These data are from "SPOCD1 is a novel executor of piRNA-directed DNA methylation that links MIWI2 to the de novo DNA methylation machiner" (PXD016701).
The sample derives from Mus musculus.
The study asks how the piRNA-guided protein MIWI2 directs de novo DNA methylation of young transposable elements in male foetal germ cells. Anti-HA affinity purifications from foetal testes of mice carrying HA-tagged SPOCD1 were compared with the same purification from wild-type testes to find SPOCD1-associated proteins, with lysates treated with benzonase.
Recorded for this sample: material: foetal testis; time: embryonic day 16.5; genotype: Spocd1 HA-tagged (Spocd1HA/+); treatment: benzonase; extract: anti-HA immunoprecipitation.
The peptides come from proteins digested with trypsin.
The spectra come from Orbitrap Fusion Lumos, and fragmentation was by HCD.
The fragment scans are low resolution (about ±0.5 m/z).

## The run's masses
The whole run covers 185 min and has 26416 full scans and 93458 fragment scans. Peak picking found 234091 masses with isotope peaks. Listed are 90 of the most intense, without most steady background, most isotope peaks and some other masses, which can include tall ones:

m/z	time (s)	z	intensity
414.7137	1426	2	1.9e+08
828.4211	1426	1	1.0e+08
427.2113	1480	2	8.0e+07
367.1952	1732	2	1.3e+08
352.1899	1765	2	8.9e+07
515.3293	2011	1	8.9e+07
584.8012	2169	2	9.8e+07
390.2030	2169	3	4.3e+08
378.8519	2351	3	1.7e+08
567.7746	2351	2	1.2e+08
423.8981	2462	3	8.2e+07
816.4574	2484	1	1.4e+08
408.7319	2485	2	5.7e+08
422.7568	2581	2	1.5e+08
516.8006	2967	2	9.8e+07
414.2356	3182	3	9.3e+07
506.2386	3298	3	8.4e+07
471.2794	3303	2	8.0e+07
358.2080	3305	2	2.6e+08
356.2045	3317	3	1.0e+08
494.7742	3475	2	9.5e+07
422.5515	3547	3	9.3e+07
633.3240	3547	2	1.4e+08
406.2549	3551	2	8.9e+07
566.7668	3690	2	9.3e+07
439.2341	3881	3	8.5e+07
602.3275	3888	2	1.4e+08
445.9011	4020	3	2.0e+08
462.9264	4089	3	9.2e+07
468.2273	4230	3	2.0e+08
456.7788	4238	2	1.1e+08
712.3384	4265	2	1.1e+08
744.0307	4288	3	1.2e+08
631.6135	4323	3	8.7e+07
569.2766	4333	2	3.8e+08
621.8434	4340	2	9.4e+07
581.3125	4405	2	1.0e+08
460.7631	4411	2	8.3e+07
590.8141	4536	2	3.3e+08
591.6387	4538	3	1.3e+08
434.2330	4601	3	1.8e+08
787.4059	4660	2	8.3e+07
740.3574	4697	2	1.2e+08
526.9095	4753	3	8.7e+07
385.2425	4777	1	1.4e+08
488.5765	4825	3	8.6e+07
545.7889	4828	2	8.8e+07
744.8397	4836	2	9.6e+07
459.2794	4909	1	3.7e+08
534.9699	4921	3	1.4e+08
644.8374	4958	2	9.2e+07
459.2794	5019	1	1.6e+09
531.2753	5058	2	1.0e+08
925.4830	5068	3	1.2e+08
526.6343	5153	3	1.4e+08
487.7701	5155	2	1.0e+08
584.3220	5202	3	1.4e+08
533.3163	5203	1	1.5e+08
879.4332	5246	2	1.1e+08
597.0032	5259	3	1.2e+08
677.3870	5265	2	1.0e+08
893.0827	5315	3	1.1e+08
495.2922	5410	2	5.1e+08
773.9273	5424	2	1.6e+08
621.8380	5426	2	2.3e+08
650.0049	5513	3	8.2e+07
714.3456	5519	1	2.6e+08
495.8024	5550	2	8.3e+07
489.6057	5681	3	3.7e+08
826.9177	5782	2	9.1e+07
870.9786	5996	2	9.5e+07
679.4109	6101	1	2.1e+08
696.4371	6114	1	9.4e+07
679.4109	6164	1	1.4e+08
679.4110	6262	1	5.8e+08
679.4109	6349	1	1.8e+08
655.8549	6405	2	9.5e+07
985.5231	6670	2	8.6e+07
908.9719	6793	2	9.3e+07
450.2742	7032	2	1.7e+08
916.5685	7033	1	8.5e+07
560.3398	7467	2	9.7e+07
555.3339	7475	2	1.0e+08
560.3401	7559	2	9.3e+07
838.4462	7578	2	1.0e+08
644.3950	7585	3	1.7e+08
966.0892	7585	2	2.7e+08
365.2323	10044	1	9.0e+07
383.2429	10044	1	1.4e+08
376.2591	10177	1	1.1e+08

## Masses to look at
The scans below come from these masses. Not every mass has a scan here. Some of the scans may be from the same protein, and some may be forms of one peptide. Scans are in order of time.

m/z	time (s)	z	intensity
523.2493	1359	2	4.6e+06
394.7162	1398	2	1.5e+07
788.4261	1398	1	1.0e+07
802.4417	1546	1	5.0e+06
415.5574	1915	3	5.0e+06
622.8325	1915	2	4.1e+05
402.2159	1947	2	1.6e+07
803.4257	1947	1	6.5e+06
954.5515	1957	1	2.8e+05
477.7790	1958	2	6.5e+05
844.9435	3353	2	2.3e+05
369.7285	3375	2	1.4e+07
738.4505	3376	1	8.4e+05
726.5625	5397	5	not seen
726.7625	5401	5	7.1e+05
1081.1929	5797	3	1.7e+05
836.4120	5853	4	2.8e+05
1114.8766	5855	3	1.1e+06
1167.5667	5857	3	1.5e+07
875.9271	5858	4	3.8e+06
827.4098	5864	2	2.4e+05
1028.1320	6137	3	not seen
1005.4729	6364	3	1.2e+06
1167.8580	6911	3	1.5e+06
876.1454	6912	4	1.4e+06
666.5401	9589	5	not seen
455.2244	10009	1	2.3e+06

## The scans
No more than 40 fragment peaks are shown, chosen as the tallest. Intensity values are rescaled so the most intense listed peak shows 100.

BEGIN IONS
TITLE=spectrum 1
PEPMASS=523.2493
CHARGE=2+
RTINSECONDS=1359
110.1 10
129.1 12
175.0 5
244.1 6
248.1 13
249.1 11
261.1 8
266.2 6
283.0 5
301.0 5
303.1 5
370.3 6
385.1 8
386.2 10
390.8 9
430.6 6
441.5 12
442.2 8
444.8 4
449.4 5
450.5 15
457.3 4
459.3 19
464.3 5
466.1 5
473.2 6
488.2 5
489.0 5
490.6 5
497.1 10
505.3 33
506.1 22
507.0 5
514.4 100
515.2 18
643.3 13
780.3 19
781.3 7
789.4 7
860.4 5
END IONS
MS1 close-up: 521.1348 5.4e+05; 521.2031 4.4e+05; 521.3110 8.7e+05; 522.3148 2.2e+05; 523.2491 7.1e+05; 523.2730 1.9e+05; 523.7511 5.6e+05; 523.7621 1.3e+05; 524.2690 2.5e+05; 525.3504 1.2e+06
Proposed sequence: QHHSSAHNK - confident, 99%
Source protein: TP53-binding protein 1 (Tp53bp1, P70399)
Fragment assignments: 110.1 [immonium H] | 129.1 [y1-H2O] | 244.1 [y2-NH3] | 248.1 [b2-H2O] | 261.1 [y2] | 266.2 [b2] | 385.1 [b3-H2O] | 386.2 [b3-NH3] | 390.8 [y7 2+] | 450.5 [b8 2+ or y8-H2O 2+] | 459.3 [y8 2+] | 473.2 [b4-NH3] | 514.4 [prec-H2O 2+] | 643.3 [y6] | 780.3 [y7] | 781.3 [y7 13C]

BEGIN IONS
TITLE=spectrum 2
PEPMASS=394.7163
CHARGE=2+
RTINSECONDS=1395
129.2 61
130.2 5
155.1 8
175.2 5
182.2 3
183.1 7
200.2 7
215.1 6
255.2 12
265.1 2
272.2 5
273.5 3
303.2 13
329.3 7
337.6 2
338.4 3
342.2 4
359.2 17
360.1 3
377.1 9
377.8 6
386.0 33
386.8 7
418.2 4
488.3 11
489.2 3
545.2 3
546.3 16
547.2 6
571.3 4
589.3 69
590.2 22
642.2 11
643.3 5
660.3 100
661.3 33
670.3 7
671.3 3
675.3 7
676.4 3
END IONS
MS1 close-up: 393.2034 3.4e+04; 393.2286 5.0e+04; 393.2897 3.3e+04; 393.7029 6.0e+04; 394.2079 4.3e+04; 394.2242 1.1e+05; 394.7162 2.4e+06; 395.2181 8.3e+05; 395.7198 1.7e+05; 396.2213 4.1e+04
Proposed sequence: KATESPR - confident, 99%
Source protein: TP53-binding protein 1 (Tp53bp1, P70399) (or a close relative)
Fragment assignments: 175.2 [y1] | 182.2 [b2-H2O] | 183.1 [b2-NH3] | 200.2 [b2] | 255.2 [y2-NH3] | 272.2 [y2] | 342.2 [y3-NH3] | 359.2 [y3] | 360.1 [y3 13C] | 386.0 [prec-H2O 2+] | 488.3 [y4] | 571.3 [y5-H2O] | 589.3 [y5] | 590.2 [y5 13C] | 642.2 [y6-H2O] | 660.3 [y6] | 661.3 [y6 13C]

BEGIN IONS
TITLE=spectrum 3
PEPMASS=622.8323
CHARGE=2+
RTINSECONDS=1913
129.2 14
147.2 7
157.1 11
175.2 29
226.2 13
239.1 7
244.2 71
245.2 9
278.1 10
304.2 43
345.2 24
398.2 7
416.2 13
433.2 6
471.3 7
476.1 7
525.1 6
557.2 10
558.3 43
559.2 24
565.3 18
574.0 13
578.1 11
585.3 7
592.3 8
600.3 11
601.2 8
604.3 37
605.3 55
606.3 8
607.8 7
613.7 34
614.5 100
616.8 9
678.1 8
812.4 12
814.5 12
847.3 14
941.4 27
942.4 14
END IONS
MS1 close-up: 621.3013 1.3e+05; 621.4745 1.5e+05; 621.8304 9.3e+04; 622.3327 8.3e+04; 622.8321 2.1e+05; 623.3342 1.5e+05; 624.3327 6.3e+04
Proposed sequence: RKLPTSEEER - probable, 90%
Source protein: TP53-binding protein 1 (Tp53bp1, P70399)
Fragment assignments: 129.2 [a1] | 157.1 [y1-H2O] | 175.2 [y1] | 304.2 [y2] | 398.2 [b3] | 416.2 [y3-NH3] | 433.2 [y3] | 471.3 [b8 2+] | 613.7 [prec-H2O 2+] | 812.4 [b7] | 847.3 [y7] | 941.4 [b8]

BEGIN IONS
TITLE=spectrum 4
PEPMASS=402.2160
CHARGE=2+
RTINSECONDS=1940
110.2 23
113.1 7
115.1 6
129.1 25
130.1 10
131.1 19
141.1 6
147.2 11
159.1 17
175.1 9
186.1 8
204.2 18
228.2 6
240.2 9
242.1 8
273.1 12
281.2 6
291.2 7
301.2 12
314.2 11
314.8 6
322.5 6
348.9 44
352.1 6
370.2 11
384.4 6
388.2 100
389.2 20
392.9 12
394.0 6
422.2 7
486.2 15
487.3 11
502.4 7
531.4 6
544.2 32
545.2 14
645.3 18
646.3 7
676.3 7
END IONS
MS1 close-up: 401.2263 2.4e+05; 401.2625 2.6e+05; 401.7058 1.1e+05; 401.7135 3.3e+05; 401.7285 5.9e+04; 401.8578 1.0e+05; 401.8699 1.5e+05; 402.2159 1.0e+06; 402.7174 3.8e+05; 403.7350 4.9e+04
Proposed sequence: ASTGVPSGK - confident, 99%
Source protein: TP53-binding protein 1 (Tp53bp1, P70399)
Fragment assignments: 129.1 [y1-H2O] | 131.1 [a2] | 141.1 [b2-H2O] | 147.2 [y1] | 159.1 [b2] | 186.1 [y2-H2O] | 204.2 [y2] | 242.1 [b3-H2O] | 273.1 [y3-H2O or y6 2+] | 291.2 [y3] | 370.2 [y4-H2O] | 388.2 [y4] | 389.2 [y4 13C] | 487.3 [y5] | 544.2 [y6] | 545.2 [y6 13C] | 645.3 [y7] | 646.3 [y7 13C]

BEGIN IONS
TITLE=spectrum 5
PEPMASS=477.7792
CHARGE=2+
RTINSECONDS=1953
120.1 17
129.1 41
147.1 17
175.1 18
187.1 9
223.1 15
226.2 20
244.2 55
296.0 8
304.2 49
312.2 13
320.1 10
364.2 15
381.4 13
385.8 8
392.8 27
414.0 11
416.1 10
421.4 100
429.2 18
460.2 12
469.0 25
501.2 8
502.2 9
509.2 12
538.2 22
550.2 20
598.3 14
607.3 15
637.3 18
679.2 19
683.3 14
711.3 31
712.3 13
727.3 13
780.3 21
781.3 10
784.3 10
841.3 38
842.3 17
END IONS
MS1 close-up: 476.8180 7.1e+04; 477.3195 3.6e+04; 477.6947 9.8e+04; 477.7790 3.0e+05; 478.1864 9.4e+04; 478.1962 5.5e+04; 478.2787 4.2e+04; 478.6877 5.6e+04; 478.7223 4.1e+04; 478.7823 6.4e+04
Proposed sequence: IGFKQHPK - confident, 99%
Source protein: TP53-binding protein 1 (Tp53bp1, P70399)
Fragment assignments: 120.1 [immonium F] | 129.1 [y1-H2O] | 147.1 [y1] | 226.2 [y2-H2O] | 244.2 [y2] | 392.8 [y6 2+] | 421.4 [y7 2+] | 429.2 [b4-NH3] | 469.0 [prec-H2O 2+] | 509.2 [y4] | 637.3 [y5] | 683.3 [a6] | 711.3 [b6] | 712.3 [b6 13C] | 784.3 [y6] | 841.3 [y7] | 842.3 [y7 13C]

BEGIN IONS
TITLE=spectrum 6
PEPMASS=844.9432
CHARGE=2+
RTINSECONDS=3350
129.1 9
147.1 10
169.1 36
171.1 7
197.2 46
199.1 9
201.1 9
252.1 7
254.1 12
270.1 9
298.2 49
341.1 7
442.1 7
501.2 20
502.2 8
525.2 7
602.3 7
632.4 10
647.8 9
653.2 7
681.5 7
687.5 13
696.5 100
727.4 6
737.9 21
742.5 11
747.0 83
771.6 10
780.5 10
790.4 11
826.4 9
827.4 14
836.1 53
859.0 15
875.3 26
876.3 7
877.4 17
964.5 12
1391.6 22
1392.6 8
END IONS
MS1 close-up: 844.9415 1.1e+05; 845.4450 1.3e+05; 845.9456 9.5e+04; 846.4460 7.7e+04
Proposed sequence: PVTPTAASSSSTTPTRK - confident, 99%
Source protein: TP53-binding protein 1 (Tp53bp1, P70399)
Fragment assignments: 129.1 [y1-H2O] | 147.1 [y1] | 169.1 [a2] | 197.2 [b2] | 270.1 [a3] | 298.2 [b3] | 501.2 [y4] | 502.2 [y4 13C] | 602.3 [y5] | 647.8 [y13 2+] | 687.5 [y14-H2O 2+] | 696.5 [y14 2+] | 737.9 [y15-H2O 2+] | 747.0 [y15 2+] | 790.4 [y7] | 836.1 [prec-H2O 2+] | 877.4 [y8] | 964.5 [y9] | 1391.6 [y14] | 1392.6 [y14 13C]

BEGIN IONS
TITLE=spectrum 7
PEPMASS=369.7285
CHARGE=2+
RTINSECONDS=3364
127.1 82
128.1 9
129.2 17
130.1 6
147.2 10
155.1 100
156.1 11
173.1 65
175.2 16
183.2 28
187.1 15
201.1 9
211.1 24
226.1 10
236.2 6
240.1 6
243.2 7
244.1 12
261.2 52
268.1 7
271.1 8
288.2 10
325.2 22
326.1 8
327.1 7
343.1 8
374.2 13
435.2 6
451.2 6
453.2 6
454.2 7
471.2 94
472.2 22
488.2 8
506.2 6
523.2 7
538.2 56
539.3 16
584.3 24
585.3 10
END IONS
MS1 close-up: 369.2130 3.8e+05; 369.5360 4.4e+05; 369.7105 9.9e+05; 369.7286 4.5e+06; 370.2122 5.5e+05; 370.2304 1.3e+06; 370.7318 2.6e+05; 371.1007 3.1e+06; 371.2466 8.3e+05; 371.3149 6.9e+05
Proposed sequence: GPLPLNK - confident, 99%
Source protein: TP53-binding protein 1 (Tp53bp1, P70399)
Fragment assignments: 127.1 [a2] | 129.2 [y1-H2O] | 147.2 [y1] | 155.1 [b2] | 236.2 [y4 2+] | 240.1 [a3] | 243.2 [y2-H2O] | 244.1 [y2-NH3] | 261.2 [y2] | 268.1 [b3] | 374.2 [y3] | 453.2 [y4-H2O] | 454.2 [y4-NH3] | 471.2 [y4] | 472.2 [y4 13C] | 584.3 [y5] | 585.3 [y5 13C]

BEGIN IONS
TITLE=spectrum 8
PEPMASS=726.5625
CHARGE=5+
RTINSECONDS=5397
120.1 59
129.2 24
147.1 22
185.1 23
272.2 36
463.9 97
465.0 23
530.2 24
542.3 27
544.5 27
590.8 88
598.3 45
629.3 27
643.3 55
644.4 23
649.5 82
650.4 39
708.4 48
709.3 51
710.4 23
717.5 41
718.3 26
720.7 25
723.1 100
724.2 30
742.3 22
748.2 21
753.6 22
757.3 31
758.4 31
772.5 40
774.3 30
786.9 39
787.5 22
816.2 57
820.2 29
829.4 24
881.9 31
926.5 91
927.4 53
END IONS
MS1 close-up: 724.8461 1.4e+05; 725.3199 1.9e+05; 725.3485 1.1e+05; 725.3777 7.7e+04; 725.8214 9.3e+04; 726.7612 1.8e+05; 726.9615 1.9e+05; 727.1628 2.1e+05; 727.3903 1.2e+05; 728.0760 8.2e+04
Proposed sequence: KSATVKPGTVGAAEFVSPC(cam)ETGDNIGEPSVLEEPR - probable, 90%
Source protein: TP53-binding protein 1 (Tp53bp1, P70399)
Fragment assignments: 120.1 [immonium F] | 272.2 [y2] | 463.9 [y8 2+] | 530.2 [y4] | 544.5 [b17 3+] | 643.3 [y5] | 644.4 [y5 13C] | 649.5 [b14 2+] | 742.3 [y6] | 772.5 [b16 2+] | 816.2 [b17 2+] | 829.4 [y7] | 926.5 [y8] | 927.4 [y8 13C]

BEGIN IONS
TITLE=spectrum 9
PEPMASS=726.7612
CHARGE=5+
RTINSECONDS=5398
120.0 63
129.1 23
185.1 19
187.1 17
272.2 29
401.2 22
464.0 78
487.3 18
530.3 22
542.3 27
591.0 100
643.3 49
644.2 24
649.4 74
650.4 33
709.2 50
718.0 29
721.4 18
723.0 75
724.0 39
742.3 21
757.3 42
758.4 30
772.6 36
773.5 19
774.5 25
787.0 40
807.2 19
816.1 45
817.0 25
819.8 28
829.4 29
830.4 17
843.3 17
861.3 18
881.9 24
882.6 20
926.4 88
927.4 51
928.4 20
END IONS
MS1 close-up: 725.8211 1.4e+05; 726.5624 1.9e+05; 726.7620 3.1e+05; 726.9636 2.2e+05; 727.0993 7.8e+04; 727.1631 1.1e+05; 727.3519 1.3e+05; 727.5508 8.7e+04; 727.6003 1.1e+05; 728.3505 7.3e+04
Proposed sequence: KSATVKPGTVGAAEFVSPC(cam)ETGDNIGEPSVLEEPR isolated at M+1 - probable, 85%
Source protein: TP53-binding protein 1 (Tp53bp1, P70399)
Fragment assignments: 120.0 [immonium F] | 272.2 [y2] | 401.2 [y3] | 464.0 [y8 2+] | 487.3 [b5] | 530.3 [y4] | 643.3 [y5] | 644.2 [y5 13C] | 649.4 [b14 2+] | 742.3 [y6] | 772.6 [b16 2+] | 807.2 [b17-H2O 2+ or y15 2+] | 816.1 [b17 2+] | 829.4 [y7] | 830.4 [y7 13C] | 926.4 [y8] | 927.4 [y8 13C]

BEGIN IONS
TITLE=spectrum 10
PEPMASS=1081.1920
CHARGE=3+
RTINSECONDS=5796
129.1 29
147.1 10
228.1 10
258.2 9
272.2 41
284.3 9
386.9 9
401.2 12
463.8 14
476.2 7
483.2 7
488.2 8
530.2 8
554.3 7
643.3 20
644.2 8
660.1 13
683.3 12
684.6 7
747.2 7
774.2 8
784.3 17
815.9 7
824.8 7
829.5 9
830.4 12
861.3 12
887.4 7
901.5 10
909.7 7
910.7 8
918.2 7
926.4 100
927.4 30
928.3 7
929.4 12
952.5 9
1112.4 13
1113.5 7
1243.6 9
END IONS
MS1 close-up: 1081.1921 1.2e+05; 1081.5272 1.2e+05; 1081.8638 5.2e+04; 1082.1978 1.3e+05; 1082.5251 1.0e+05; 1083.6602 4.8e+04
Compared with scan 8, the neutral mass is about 387.22 Da lighter. Shared peaks include scan 8's y2, y4, y5, y7, y8 and y8 2+.
Proposed sequence: VKPGTVGAAEFVSPC(cam)ETGDNIGEPSVLEEPR - probable, 90%
Source protein: TP53-binding protein 1 (Tp53bp1, P70399)
Fragment assignments: 228.1 [b2] | 272.2 [y2] | 401.2 [y3] | 463.8 [y8 2+] | 483.2 [b5] | 530.2 [y4] | 554.3 [a6] | 643.3 [y5] | 644.2 [y5 13C] | 815.9 [b16 2+] | 829.5 [y7] | 926.4 [y8] | 927.4 [y8 13C] | 1112.4 [y10] | 1113.5 [y10 13C] | 1243.6 [b13]

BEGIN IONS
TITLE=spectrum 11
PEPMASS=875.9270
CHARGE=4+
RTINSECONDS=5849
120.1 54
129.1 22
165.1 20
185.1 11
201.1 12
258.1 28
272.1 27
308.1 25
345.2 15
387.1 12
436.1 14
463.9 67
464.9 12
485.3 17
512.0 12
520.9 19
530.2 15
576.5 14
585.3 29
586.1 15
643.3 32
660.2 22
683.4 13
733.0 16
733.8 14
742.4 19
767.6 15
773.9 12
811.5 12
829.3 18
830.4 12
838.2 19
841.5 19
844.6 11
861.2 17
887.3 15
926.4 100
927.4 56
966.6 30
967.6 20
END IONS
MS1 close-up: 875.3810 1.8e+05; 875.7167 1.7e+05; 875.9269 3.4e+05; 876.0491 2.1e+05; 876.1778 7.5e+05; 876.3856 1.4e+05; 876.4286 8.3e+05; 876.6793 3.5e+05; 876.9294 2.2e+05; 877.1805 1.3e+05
Relative to scan 8, this peptide measures about 128.10 Da lighter. Recurring here: scan 8's y2, y4, y5, y7, y8 and y8 2+. Shifted by that mass, divided by the ion's charge: scan 8's b14 2+ to 585.3 (b13 2+ here).
Proposed sequence: SATVKPGTVGAAEFVSPC(cam)ETGDNIGEPSVLEEPR - probable, 90%
Source protein: TP53-binding protein 1 (Tp53bp1, P70399)
Fragment assignments: 120.1 [immonium F] | 201.1 [y3 2+] | 272.1 [y2] | 463.9 [y8 2+] | 485.3 [b11 2+] | 520.9 [b12 2+] | 530.2 [y4] | 585.3 [b13 2+] | 643.3 [y5] | 742.4 [y6 or b8] | 811.5 [y7-H2O] | 829.3 [y7] | 830.4 [y7 13C] | 841.5 [b9] | 926.4 [y8] | 927.4 [y8 13C]

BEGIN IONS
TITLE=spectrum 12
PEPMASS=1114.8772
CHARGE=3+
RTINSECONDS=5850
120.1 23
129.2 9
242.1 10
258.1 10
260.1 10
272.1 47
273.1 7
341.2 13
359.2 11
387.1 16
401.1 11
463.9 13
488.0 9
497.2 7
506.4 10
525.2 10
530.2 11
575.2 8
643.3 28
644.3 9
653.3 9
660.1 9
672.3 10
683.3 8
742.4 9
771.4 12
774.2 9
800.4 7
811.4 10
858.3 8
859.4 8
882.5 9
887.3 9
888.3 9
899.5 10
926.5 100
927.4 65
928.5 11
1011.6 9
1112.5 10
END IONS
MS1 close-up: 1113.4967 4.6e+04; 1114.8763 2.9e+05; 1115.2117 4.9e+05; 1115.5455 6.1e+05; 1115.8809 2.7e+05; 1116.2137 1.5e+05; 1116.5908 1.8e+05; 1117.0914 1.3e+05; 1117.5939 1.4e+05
Against scan 10, the neutral mass is about 101.06 Da heavier. Recurring here: that scan's y2, y3, y4, y5, y8, y8 2+ and y10.
Proposed sequence: TVKPGTVGAAEFVSPC(cam)ETGDNIGEPSVLEEPR - probable, 90%
Source protein: TP53-binding protein 1 (Tp53bp1, P70399)
Fragment assignments: 120.1 [immonium F] | 242.1 [b5 2+] | 272.1 [y2] | 401.1 [y3] | 463.9 [y8 2+] | 497.2 [b11-H2O 2+] | 506.4 [b11 2+] | 530.2 [y4] | 643.3 [y5] | 644.3 [y5 13C] | 683.3 [b7] | 742.4 [y6] | 811.4 [b9] | 882.5 [b10] | 926.5 [y8] | 927.4 [y8 13C] | 1011.6 [b11] | 1112.5 [y10]

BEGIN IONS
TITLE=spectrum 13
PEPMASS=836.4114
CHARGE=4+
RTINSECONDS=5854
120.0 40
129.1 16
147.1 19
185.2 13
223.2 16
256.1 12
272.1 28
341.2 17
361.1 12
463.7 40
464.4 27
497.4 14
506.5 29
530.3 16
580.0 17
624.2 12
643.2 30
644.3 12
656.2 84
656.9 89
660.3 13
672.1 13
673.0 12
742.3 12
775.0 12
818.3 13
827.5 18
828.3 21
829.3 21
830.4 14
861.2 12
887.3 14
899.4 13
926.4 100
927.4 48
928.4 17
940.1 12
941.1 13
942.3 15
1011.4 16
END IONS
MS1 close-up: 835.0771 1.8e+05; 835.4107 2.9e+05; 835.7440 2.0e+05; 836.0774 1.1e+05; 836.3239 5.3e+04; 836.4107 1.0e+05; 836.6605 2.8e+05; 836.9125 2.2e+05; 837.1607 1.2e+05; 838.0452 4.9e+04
Same neutral mass as scan 12, in a different charge state and at about the same time. Shared peaks include scan 12's b11, b11 2+, y2, y4, y5, y6, y8 and y8 2+.
Proposed sequence: TVKPGTVGAAEFVSPC(cam)ETGDNIGEPSVLEEPR - probable, 90%
Source protein: TP53-binding protein 1 (Tp53bp1, P70399)
Fragment assignments: 120.0 [immonium F] | 272.1 [y2] | 463.7 [y8 2+] | 506.5 [b11 2+] | 530.3 [y4] | 580.0 [b12 2+] | 643.2 [y5] | 644.3 [y5 13C] | 742.3 [y6] | 829.3 [y7] | 830.4 [y7 13C] | 926.4 [y8] | 927.4 [y8 13C] | 942.3 [y17-H2O 2+] | 1011.4 [b11]

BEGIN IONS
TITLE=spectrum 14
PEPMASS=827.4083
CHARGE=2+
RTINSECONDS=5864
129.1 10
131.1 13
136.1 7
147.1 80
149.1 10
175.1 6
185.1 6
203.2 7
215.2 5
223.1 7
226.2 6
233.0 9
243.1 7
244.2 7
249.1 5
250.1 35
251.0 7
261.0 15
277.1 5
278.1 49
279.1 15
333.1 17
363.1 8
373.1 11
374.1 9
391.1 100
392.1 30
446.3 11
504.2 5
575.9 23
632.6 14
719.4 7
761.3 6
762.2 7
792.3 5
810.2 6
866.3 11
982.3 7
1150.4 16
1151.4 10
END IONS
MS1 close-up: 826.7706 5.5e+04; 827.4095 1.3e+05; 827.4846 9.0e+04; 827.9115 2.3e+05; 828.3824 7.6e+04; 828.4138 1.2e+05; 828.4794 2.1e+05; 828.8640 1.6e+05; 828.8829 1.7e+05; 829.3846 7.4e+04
Proposed sequence: NYLLPAGYSLEEQ(deam)R - likely, 80%
Source protein: TP53-binding protein 1 (Tp53bp1, P70399), if the peptide is right
Fragment assignments: 136.1 [immonium Y] | 175.1 [y1] | 250.1 [a2] | 261.0 [b2-NH3] | 278.1 [b2] | 363.1 [a3] | 373.1 [b3-H2O] | 391.1 [b3] | 392.1 [b3 13C] | 504.2 [b4] | 575.9 [y10 2+] | 632.6 [y11 2+] | 761.3 [y13-H2O 2+] | 762.2 [y6] | 982.3 [y8] | 1150.4 [y10] | 1151.4 [y10 13C]

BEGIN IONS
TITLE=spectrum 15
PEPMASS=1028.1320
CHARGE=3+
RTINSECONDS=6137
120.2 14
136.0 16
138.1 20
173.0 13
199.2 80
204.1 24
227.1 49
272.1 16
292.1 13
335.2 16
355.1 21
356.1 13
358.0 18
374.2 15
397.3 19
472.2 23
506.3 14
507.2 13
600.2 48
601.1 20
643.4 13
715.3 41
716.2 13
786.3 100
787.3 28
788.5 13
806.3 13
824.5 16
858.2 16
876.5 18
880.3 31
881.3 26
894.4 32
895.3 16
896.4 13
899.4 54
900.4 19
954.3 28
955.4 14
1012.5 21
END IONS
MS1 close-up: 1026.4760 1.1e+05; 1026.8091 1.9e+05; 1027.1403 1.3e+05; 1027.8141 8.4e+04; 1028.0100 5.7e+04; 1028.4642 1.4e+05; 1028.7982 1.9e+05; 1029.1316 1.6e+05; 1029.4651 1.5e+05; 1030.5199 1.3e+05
Proposed sequence: ILEDFNEAQC(cam)NTAYQC(cam)LLIADQHC(cam)R - confident, 99%
Source protein: TP53-binding protein 1 (Tp53bp1, P70399)
Fragment assignments: 120.2 [immonium F] | 136.0 [immonium Y] | 199.2 [a2] | 227.1 [b2] | 335.2 [y2] | 472.2 [y3] | 600.2 [y4] | 601.1 [y4 13C] | 643.4 [y10 2+] | 715.3 [y5] | 716.2 [y5 13C] | 786.3 [y6] | 787.3 [y6 13C] | 824.5 [y13 2+] | 899.4 [y7] | 900.4 [y7 13C] | 1012.5 [y8]

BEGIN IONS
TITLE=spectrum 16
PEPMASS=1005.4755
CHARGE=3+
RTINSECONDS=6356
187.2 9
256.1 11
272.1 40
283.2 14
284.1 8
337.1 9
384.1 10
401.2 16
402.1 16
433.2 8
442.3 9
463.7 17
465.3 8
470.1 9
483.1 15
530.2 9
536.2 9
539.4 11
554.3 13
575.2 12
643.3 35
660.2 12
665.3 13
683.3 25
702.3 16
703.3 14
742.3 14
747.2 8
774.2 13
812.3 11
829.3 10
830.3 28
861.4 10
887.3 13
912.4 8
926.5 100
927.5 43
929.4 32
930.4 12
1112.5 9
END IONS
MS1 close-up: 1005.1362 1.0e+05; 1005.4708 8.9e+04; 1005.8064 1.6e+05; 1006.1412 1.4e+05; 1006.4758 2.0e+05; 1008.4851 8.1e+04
Relative to scan 10, the neutral mass is about 227.15 Da lighter. Shared peaks include that scan's y2, y3, y4, y5, y8 and y10. Shifted by that mass: scan 10's b5 to 256.1 (b3 here).
Proposed sequence: PGTVGAAEFVSPC(cam)ETGDNIGEPSVLEEPR - confident, 99%
Source protein: TP53-binding protein 1 (Tp53bp1, P70399)
Fragment assignments: 256.1 [b3] | 272.1 [y2] | 337.1 [b4-H2O] | 401.2 [y3] | 465.3 [b10 2+ or b6-H2O] | 483.1 [b6] | 530.2 [y4] | 536.2 [b7-H2O] | 554.3 [b7] | 643.3 [y5] | 665.3 [b8-H2O] | 683.3 [b8] | 742.3 [y6] | 829.3 [y7 or b17-H2O 2+] | 830.3 [b9] | 926.5 [y8] | 927.5 [y8 13C] | 929.4 [b10] | 930.4 [b10 13C] | 1112.5 [y10]

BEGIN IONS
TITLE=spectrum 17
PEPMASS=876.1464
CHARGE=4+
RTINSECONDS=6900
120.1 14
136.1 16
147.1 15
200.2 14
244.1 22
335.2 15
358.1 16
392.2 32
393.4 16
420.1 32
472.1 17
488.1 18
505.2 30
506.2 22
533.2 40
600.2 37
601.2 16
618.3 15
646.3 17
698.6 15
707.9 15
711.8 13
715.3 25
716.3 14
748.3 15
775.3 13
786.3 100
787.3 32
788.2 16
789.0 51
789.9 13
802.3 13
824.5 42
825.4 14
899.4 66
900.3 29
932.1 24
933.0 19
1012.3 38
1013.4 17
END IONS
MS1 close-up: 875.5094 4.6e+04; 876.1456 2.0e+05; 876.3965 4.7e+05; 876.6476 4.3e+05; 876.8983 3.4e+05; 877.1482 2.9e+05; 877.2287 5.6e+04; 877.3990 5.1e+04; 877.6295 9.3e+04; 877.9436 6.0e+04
Compared with scan 15, this peptide measures about 419.18 Da heavier. The peaks in common include scan 15's y2, y3, y4, y5, y6, y7 and y13 2+. Moved by the same mass: scan 15's b2 to 646.3 (b7 here).
Proposed sequence: AGAGYILEDFNEAQC(cam)NTAYQC(cam)LLIADQHC(cam)R - confident, 99%
Source protein: TP53-binding protein 1 (Tp53bp1, P70399)
Fragment assignments: 120.1 [immonium F] | 136.1 [immonium Y] | 200.2 [b3] | 335.2 [y2] | 358.1 [y5 2+] | 392.2 [a5] | 420.1 [b5] | 472.1 [y3] | 533.2 [b6] | 600.2 [y4] | 601.2 [y4 13C] | 618.3 [a7] | 646.3 [b7] | 715.3 [y5] | 716.3 [y5 13C] | 775.3 [b8] | 786.3 [y6] | 787.3 [y6 13C] | 789.0 [y12 2+] | 824.5 [y13 2+] | 899.4 [y7] | 900.3 [y7 13C] | 932.1 [y15 2+] | 1012.3 [y8 or y16 2+]

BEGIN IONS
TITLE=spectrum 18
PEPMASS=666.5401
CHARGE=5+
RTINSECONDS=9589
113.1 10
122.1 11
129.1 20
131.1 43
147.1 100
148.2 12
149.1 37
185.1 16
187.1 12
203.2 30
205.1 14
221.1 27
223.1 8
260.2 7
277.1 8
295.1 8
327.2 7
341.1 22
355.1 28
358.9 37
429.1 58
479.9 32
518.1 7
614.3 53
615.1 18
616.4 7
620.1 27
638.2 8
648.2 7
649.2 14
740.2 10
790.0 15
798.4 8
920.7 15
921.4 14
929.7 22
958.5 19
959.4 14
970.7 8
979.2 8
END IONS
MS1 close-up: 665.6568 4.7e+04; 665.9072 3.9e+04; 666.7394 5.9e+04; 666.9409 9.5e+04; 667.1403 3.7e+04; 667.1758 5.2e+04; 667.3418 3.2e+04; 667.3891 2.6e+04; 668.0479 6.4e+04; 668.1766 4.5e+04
Proposed sequence: QHHSSAHNKDIALGVFDVVVTDPSC(cam)PASVLK - probable, 90%
Source protein: TP53-binding protein 1 (Tp53bp1, P70399)
Fragment assignments: 129.1 [y1-H2O] | 131.1 [y2 2+] | 147.1 [y1] | 260.2 [y2] | 358.9 [y3] | 479.9 [y9 2+] | 614.3 [y6] | 615.1 [y6 13C] | 648.2 [b6] | 798.4 [b15 2+] | 920.7 [b17-H2O 2+] | 929.7 [b17 2+] | 958.5 [y9] | 959.4 [y9 13C] | 979.2 [b18 2+]

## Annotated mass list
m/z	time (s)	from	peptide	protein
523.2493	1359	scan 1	QHHSSAHNK	Tp53bp1
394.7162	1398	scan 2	KATESPR	Tp53bp1 (or a close relative)
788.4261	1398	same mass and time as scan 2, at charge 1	KATESPR	Tp53bp1 (or a close relative)
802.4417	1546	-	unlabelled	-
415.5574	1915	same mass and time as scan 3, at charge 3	RKLPTSEEER	Tp53bp1
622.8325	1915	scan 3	RKLPTSEEER	Tp53bp1
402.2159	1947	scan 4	ASTGVPSGK	Tp53bp1
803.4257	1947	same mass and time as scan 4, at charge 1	ASTGVPSGK	Tp53bp1
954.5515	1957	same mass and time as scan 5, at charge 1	IGFKQHPK	Tp53bp1
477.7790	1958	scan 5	IGFKQHPK	Tp53bp1
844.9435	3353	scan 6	PVTPTAASSSSTTPTRK	Tp53bp1
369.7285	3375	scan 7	GPLPLNK	Tp53bp1
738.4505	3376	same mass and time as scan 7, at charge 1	GPLPLNK	Tp53bp1
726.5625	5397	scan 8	KSATVKPGTVGAAEFVSPC(cam)ETGDNIGEPSVLEEPR	Tp53bp1
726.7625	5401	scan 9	KSATVKPGTVGAAEFVSPC(cam)ETGDNIGEPSVLEEPR isolated at M+1	Tp53bp1
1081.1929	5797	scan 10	VKPGTVGAAEFVSPC(cam)ETGDNIGEPSVLEEPR	Tp53bp1
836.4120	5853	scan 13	TVKPGTVGAAEFVSPC(cam)ETGDNIGEPSVLEEPR	Tp53bp1
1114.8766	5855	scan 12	TVKPGTVGAAEFVSPC(cam)ETGDNIGEPSVLEEPR	Tp53bp1
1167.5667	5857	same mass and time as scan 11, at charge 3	SATVKPGTVGAAEFVSPC(cam)ETGDNIGEPSVLEEPR	Tp53bp1
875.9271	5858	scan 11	SATVKPGTVGAAEFVSPC(cam)ETGDNIGEPSVLEEPR	Tp53bp1
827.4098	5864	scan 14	NYLLPAGYSLEEQ(deam)R (uncertain)	Tp53bp1, if the peptide is right
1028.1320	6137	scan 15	ILEDFNEAQC(cam)NTAYQC(cam)LLIADQHC(cam)R	Tp53bp1
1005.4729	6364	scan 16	PGTVGAAEFVSPC(cam)ETGDNIGEPSVLEEPR	Tp53bp1
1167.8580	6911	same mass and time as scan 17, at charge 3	AGAGYILEDFNEAQC(cam)NTAYQC(cam)LLIADQHC(cam)R	Tp53bp1
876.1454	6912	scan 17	AGAGYILEDFNEAQC(cam)NTAYQC(cam)LLIADQHC(cam)R	Tp53bp1
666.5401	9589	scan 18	QHHSSAHNKDIALGVFDVVVTDPSC(cam)PASVLK	Tp53bp1
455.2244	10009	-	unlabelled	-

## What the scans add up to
- Scans 1, 2, 3, 4, 5, 6, 7, 8, 9, 10, 11, 12, 13, 15, 16, 17 and 18: 15 peptides of TP53-binding protein 1 (Tp53bp1, P70399). These scans cover residues 1633-1674, 1682-1723, 1779-1808, 1899-1929 and 1954-1961 of its 1969 residues. 1 of the peptides could also come from a close relative. Scan 14 may belong here too.